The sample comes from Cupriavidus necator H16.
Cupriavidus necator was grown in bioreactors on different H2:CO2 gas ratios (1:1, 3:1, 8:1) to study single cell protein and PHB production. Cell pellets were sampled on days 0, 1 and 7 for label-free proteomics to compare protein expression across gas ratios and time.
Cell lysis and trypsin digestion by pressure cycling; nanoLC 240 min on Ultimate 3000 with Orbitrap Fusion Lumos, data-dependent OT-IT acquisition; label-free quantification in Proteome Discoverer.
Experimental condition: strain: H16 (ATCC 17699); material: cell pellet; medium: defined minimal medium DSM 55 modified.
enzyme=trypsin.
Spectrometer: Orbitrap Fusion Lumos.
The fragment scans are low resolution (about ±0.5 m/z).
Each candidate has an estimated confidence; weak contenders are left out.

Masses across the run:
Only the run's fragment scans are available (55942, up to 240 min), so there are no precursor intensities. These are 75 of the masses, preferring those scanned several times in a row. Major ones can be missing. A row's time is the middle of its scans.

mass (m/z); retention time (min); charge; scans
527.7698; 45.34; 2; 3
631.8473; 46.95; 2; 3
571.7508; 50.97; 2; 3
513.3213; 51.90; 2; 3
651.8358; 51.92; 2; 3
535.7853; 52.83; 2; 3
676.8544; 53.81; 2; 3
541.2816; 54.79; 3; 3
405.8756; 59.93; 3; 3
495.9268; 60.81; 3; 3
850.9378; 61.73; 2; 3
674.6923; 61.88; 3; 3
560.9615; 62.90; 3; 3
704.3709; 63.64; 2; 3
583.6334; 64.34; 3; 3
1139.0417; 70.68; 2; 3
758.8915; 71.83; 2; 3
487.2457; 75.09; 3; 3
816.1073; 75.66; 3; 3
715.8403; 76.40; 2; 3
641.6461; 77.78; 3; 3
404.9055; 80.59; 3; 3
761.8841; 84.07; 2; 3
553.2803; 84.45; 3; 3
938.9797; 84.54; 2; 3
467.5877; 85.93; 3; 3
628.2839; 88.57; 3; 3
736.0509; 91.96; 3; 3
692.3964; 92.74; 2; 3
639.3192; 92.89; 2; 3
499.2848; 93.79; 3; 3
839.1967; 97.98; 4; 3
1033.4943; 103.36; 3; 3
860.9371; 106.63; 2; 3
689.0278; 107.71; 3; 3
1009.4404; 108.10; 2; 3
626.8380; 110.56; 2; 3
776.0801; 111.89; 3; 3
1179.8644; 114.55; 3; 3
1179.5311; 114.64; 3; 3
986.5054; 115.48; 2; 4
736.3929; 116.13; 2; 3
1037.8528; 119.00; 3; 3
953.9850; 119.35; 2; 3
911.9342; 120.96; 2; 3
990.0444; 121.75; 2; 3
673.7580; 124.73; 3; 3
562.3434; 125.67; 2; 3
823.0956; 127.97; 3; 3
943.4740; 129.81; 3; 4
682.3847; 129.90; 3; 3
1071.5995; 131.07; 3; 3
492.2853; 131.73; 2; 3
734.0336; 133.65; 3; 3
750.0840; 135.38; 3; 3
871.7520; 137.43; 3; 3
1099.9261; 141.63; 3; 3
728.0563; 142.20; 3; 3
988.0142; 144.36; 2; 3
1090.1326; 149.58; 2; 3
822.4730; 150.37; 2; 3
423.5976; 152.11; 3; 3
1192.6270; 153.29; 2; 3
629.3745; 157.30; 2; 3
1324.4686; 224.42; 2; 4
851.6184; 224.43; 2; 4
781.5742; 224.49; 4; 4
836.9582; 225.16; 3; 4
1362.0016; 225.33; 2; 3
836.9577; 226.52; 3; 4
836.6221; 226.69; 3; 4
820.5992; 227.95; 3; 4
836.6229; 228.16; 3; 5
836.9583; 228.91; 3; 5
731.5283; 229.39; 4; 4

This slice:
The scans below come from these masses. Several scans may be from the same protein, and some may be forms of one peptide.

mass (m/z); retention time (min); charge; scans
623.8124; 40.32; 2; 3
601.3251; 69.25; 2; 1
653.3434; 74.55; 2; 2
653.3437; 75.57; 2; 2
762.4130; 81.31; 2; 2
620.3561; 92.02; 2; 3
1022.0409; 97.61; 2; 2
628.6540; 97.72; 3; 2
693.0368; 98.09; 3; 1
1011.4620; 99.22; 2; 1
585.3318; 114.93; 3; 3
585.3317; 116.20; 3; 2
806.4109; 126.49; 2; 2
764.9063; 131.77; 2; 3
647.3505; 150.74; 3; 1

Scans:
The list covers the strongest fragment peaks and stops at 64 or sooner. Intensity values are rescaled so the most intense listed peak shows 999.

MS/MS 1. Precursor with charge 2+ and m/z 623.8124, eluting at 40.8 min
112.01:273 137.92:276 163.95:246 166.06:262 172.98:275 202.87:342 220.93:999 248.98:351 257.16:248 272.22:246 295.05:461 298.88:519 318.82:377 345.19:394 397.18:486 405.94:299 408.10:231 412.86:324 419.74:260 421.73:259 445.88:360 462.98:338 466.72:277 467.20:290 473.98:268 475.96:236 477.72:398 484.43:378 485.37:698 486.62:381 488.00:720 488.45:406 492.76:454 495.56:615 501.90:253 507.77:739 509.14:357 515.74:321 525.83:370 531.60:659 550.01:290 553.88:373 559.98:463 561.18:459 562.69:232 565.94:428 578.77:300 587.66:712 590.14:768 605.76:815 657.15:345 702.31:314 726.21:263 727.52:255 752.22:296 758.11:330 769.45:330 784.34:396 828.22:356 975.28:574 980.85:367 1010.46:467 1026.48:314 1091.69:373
Peak identities:
y5: 590.14
y6 +H: 727.52
y7 +T: 828.22
y8 +F: 975.28
y8^2: 488.45
b3 +SAI: 272.22
b6 +FTH: 657.15
y7-H2O^2: 405.94
b7-H2O: 726.21
Sequence: SAIFTHSEAQR [0.90]
From: Peptide methionine sulfoxide reductase MsrA (msrA, Q0K7Y7)

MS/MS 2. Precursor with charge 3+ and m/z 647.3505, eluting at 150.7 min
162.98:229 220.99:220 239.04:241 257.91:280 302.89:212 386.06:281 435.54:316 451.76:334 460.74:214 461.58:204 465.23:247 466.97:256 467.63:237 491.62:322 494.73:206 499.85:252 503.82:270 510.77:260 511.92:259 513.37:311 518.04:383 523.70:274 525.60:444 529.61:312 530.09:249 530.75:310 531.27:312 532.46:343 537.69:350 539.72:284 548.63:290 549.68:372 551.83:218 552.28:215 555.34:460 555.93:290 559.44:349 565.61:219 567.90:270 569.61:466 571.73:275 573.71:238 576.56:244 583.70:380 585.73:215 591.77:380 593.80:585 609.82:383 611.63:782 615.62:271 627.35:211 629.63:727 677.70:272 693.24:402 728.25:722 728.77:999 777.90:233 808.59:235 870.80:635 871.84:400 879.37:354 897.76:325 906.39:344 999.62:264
Peak identities: none
Sequence: unknown

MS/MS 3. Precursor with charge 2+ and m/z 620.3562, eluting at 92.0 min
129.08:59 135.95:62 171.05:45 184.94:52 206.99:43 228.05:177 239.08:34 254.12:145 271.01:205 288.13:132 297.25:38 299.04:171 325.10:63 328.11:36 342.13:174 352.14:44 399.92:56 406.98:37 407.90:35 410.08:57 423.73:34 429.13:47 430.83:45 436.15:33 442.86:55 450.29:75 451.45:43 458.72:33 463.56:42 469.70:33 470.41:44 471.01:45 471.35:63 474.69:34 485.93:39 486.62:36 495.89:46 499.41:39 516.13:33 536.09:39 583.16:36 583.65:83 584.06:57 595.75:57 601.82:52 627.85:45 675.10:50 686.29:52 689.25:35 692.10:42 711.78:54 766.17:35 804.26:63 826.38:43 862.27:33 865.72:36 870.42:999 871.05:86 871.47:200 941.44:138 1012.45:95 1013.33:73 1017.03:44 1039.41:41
Peak identities:
y2 +IR: 288.13
y6: 686.29
y8 +PS: 870.42
y9 +A: 941.44
y10 +A: 1012.45
b2 +AG: 129.08
b3 +V: 228.05
b4 +A: 299.04
b5-H2O: 352.14
a5: 342.13
a4 or y2-NH3: 271.01
y10 M+1: 1013.33
Sequence: AGVAAPSVALDIR [0.50]; AGVAAPSVAIDIR [0.50]
Leucine and isoleucine cannot be told apart here.
From: Xaa-Pro aminopeptidase (pepQ, Q0KEB5)

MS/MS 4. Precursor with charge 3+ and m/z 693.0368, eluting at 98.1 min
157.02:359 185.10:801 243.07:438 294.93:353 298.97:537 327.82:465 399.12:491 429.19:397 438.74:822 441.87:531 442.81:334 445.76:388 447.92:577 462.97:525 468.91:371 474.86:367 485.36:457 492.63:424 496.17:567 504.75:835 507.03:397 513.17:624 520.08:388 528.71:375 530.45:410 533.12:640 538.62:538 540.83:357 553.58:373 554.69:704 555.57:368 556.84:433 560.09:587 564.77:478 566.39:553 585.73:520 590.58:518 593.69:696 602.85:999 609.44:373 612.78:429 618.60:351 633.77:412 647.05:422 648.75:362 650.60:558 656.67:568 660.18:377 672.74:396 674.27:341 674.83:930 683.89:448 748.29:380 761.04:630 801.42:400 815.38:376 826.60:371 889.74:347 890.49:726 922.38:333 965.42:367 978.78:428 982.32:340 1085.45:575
Peak identities: none
Sequence: unknown

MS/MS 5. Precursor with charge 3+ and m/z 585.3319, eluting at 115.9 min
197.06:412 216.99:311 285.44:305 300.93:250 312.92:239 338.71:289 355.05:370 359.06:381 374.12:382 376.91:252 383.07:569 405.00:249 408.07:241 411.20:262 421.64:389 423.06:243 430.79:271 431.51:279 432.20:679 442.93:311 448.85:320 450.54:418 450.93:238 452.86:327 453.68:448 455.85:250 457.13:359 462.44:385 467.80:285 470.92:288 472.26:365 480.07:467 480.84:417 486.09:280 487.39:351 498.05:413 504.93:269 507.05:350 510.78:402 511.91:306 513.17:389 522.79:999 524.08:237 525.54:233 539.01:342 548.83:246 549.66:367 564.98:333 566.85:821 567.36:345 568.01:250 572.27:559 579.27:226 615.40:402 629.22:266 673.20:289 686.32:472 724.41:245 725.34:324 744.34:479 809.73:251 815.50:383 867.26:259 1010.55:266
Peak identities:
y3 +AKR: 374.12
y4 +I: 487.39
y6 +GA: 615.40
y7 +E: 744.34
y8 +A: 815.50
y8^2: 408.07
y9^2 +K: 472.26
y10^2 +T: 522.79
y11^2 +V: 572.27
y12^2 +L: 629.22
y13^2 +D: 686.32
y15^3 +GT: 510.78
b4: 383.07
b5 +D: 498.05
b10: 1010.55
a2: 197.06
p-H2O^3: 579.27
Sequence: [-17.0265]-QIGTDLVTKAEGAIAKR [0.99]
From: DctP family TRAP transporter solute-binding subunit (H16_A1328, Q0KC03)

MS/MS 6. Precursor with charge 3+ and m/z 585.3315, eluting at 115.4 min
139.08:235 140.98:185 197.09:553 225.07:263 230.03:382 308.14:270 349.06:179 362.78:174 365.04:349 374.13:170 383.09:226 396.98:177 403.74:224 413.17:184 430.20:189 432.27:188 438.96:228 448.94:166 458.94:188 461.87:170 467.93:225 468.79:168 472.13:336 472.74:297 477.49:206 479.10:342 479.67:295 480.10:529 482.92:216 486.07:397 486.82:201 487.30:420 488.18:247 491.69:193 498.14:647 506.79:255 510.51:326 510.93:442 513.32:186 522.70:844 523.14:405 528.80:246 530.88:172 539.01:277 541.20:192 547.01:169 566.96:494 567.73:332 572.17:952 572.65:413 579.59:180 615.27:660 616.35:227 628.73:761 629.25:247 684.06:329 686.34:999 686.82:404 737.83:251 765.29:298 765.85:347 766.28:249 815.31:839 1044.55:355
Same precursor as scan 5. Recurring here: scan 5's y6, y8, y9^2, y10^2, y11^2, y12^2, y13^2 and y15^3.
Peak identities:
y3 +AKR: 374.13
y4 +I: 487.30
y6 +GA: 615.27
y6^2: 308.14
y8 +AE: 815.31
y9^2 +K: 472.13
y10 +T: 1044.55
y10^2: 522.70
y10^3: 349.06
y11^2 +V: 572.17
y12^2 +L: 628.73
y13^2 +D: 686.34
y14^3 +T: 491.69
y15^2 +G: 765.85
y15^3: 510.93
b2 +[-17.0265]-QI: 225.07
b4 +GT: 383.09
b5 +D: 498.14
b5-H2O: 480.10
a2: 197.09
p-H2O^3: 579.59
y6 M+1: 616.35
Sequence: [-17.0265]-QIGTDLVTKAEGAIAKR [0.99]
From: DctP family TRAP transporter solute-binding subunit (H16_A1328, Q0KC03)

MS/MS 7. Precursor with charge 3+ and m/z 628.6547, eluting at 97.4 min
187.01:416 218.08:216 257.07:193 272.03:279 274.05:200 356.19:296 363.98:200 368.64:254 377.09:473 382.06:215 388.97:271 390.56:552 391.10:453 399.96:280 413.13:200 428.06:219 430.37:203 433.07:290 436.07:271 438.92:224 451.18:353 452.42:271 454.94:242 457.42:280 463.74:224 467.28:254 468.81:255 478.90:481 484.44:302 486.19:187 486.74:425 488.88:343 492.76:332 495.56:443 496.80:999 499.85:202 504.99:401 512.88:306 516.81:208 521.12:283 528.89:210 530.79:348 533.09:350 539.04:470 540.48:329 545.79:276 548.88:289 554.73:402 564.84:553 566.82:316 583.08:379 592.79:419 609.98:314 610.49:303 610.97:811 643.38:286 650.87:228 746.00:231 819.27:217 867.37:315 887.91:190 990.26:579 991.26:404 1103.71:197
Peak identities: none
Sequence: unassigned

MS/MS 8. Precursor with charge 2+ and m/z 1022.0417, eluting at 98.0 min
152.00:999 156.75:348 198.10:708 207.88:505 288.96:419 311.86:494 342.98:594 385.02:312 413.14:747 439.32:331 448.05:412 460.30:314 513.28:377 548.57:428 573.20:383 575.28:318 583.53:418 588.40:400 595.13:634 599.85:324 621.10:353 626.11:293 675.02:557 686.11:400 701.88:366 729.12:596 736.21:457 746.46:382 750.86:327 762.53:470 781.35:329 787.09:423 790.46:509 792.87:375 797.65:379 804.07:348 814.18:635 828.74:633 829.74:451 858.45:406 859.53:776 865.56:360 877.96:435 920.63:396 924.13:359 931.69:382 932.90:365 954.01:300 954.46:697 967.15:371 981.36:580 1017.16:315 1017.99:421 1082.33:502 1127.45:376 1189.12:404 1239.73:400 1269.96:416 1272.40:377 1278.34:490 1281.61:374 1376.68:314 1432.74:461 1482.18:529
Peak identities:
y6: 588.40
y10: 954.46
y14: 1432.74
y17^2 +VVV: 865.56
b4: 413.14
y13-H2O^2: 626.11
Sequence: IEAVVVYNSNPVAVAPESGK [0.90]
From: Molybdopterin oxidoreductase (H16_A3292, Q0K6K5)

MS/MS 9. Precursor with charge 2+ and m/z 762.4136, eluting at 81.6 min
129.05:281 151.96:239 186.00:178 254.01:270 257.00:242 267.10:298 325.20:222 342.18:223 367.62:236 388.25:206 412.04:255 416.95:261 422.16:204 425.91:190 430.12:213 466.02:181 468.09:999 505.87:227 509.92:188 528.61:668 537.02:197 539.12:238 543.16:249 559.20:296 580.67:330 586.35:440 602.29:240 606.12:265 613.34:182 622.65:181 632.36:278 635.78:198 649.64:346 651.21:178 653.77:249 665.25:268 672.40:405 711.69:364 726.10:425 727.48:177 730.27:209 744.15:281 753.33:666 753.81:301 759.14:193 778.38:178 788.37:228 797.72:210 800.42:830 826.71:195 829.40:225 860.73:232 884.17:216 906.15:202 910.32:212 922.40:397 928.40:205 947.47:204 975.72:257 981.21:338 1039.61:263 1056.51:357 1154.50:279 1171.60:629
Peak identities:
y4: 430.12
y5 +I: 543.16
y6 +E: 672.40
y7 +Q: 800.42
y8 +K: 928.40
y10 +AG: 1056.51
y10^2: 528.61
y11 +D: 1171.60
y11^2: 586.35
y12^2 +V: 635.78
b3 +[-17.0265]-QAA: 254.01
b5 +VD: 468.09
b6 +A: 539.12
y11-NH3: 1154.50
p-H2O^2: 753.33
Sequence: [-17.0265]-QAAVDAGKQEIALAR [0.99]
From: DctP family TRAP transporter solute-binding subunit (H16_A1328, Q0KC03)

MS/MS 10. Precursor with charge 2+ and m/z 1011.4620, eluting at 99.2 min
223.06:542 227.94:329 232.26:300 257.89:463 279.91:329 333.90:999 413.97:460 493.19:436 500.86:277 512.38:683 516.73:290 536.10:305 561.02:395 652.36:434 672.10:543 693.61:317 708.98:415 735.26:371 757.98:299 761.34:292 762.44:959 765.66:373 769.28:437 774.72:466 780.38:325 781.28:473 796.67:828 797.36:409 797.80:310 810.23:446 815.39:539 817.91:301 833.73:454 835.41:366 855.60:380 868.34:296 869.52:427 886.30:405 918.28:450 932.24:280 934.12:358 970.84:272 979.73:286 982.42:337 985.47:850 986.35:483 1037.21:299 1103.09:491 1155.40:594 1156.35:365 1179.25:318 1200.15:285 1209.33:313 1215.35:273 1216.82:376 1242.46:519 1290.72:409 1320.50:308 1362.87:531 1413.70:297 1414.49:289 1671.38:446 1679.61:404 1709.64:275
Peak identities:
y9: 985.47
y9^2: 493.19
y11 +GL: 1155.40
y12 +S: 1242.46
b3 +M[+15.9949]DA: 333.90
b7: 780.38
b10 +SGL: 1037.21
y2-H2O: 227.94
y9 M+1: 986.35
y11 M+1: 1156.35
Sequence: M[+15.9949]DAM[+15.9949]EGLSGLPDEPTLSAR [0.60]
From: Thioredoxin (trxA, Q0K7Z7), if the peptide is right

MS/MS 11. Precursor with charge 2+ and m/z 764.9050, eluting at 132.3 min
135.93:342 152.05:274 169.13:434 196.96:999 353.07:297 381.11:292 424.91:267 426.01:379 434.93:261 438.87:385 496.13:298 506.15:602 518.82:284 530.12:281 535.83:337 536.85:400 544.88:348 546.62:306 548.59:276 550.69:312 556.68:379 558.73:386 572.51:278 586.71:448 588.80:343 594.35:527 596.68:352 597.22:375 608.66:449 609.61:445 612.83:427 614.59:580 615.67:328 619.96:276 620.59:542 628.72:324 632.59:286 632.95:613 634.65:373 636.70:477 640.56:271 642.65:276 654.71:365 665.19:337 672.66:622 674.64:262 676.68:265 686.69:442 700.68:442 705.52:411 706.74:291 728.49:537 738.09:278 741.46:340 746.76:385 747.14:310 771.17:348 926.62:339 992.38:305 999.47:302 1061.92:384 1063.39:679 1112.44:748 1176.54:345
Peak identities:
y3 +LM[+15.9949]R: 434.93
y4 +A: 506.15
y8: 992.38
y9 +A: 1063.39
y10 +L: 1176.54
y10^2: 588.80
y12^2 +PV: 686.69
b4: 353.07
Sequence: GVPVLADEIEALM[+15.9949]R [0.90]
From: Xaa-Pro aminopeptidase (pepQ, Q0KEB5)

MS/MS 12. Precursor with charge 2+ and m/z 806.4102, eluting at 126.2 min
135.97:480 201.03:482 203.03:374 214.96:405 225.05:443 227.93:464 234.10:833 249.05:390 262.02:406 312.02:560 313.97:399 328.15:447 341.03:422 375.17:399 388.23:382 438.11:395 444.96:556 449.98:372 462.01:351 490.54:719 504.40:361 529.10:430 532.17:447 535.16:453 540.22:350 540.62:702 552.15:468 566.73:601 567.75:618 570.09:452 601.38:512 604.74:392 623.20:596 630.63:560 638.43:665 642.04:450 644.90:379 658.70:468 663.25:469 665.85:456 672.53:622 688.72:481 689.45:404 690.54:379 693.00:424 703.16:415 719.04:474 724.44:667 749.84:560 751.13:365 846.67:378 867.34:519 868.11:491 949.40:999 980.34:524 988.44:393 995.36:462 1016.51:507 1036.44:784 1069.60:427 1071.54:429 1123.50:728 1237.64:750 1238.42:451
Peak identities:
y6: 703.16
y8 +FV: 949.40
y9 +S: 1036.44
y10 +S: 1123.50
y11 +N: 1237.64
b2 +NF: 262.02
b6: 663.25
a2: 234.10
y3 or b3: 375.17
Sequence: NFLNSSFVNVDSLR [0.99]
From: Molybdopterin oxidoreductase (H16_A3292, Q0K6K5)

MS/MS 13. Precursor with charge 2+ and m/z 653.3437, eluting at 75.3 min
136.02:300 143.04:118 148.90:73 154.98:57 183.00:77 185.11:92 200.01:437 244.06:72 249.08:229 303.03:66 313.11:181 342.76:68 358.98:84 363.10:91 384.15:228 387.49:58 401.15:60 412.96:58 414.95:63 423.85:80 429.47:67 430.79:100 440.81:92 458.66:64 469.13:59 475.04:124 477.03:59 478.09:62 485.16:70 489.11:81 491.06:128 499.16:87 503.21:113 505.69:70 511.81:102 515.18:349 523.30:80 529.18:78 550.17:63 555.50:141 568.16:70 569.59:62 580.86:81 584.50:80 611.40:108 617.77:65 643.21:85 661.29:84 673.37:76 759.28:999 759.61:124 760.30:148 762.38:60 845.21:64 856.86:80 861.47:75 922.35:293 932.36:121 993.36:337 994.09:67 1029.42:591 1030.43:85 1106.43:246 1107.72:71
Peak identities:
y3 +STR: 363.10
y4 +D: 478.09
y7 +PLA: 759.28
y8 +Y: 922.35
y9 +A: 993.36
y10 +I: 1106.43
y11^2 +Q: 617.77
b2 +AQ: 200.01
b3 +I: 313.11
b4 +A: 384.15
b10: 1030.43
b2-NH3: 183.00
b5-H2O: 529.18
Y immonium: 136.02
Sequence: AQIAYPLADSTR [0.50]; AQLAYPLADSTR [0.50]
Leucine and isoleucine cannot be told apart here.
From: Xaa-Pro aminopeptidase (pepQ, Q0KEB5)

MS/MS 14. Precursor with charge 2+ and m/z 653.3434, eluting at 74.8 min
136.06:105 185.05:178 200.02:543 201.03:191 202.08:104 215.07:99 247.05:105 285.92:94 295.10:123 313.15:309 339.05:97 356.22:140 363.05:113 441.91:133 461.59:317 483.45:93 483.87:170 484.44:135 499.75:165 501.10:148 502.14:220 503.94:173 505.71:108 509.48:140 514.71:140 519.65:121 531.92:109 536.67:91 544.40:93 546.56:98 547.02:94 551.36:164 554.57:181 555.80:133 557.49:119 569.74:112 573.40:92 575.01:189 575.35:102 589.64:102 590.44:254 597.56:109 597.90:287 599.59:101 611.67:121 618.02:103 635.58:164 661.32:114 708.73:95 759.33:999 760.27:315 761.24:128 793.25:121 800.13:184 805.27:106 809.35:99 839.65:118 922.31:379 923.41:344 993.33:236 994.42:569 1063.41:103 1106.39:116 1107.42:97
Peak identities:
y3 +STR: 363.05
y7: 759.33
y8 +Y: 922.31
y8^2: 461.59
y9 +A: 993.33
y10 +I: 1106.39
b2 +AQ: 200.02
b3 +I: 313.15
b3-H2O: 295.10
a4: 356.22
Y immonium: 136.06
y7 M+1: 760.27
y10 M+1: 1107.42
Sequence: AQIAYPLADSTR [0.50]; AQLAYPLADSTR [0.50]
Leucine and isoleucine cannot be told apart here.
From: Xaa-Pro aminopeptidase (pepQ, Q0KEB5)

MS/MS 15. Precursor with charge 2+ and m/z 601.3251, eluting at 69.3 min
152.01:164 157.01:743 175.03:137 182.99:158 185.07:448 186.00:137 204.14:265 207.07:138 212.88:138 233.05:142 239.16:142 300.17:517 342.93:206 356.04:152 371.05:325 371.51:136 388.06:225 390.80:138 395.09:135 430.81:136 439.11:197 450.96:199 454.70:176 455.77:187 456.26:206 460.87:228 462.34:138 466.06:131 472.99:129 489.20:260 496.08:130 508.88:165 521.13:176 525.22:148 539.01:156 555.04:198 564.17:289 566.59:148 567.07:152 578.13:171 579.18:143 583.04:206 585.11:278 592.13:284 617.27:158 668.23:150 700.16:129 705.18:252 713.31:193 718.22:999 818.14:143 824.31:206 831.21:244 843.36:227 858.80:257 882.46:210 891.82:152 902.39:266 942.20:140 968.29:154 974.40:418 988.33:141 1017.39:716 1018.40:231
Peak identities:
y2 +GK: 204.14
y5 +GEV: 489.20
y6 +Q: 617.27
y7 +T: 718.22
y8 +L: 831.21
y9 +A: 902.39
y10 +D: 1017.39
b2 +AL: 185.07
b3 +D: 300.17
b4 +A: 371.05
b7 +LTQ: 713.31
a2: 157.01
a5: 456.26
p-H2O^2: 592.13
y10 M+1: 1018.40
Sequence: ALDALTQGEVGK [0.99]
From: DctP family TRAP transporter solute-binding subunit (H16_A1328, Q0KC03)

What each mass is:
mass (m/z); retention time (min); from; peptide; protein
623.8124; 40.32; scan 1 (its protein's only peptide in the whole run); SAIFTHSEAQR; msrA (rests on one peptide)
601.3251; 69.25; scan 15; ALDALTQGEVGK; DctP family TRAP transporter solute-binding subunit (Q0KC03)
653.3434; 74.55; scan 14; AQIAYPLADSTR (I or L uncertain); pepQ
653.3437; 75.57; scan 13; AQIAYPLADSTR (I or L uncertain); pepQ
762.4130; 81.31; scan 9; [-17.0265]-QAAVDAGKQEIALAR; DctP family TRAP transporter solute-binding subunit (Q0KC03)
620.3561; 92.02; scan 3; AGVAAPSVALDIR (I or L uncertain); pepQ
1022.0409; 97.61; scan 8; IEAVVVYNSNPVAVAPESGK; Molybdopterin oxidoreductase (Q0K6K5)
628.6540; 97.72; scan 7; not assigned; -
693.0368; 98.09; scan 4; not assigned; -
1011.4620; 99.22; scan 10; M[+15.9949]DAM[+15.9949]EGLSGLPDEPTLSAR (uncertain); trxA, if the peptide is right
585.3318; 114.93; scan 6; [-17.0265]-QIGTDLVTKAEGAIAKR; DctP family TRAP transporter solute-binding subunit (Q0KC03)
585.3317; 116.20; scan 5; [-17.0265]-QIGTDLVTKAEGAIAKR; DctP family TRAP transporter solute-binding subunit (Q0KC03)
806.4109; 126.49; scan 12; NFLNSSFVNVDSLR; Molybdopterin oxidoreductase (Q0K6K5)
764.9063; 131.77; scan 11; GVPVLADEIEALM[+15.9949]R; pepQ
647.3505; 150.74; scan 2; not assigned; -

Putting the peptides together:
- Scans 3, 11, 13 and 14: 3 peptides of Xaa-Pro aminopeptidase (pepQ, Q0KEB5). These scans cover residues 135-146, 164-176 and 444-457 of its 467 residues.
- Scans 5, 6, 9 and 15: 3 peptides of DctP family TRAP transporter solute-binding subunit (H16_A1328, Q0KC03). These scans cover residues 122-133, 266-280 and 326-342 of its 342 residues.
- Scans 8 and 12: 2 peptides of Molybdopterin oxidoreductase (H16_A3292, Q0K6K5). These scans cover residues 384-403 and 587-600 of its 702 residues.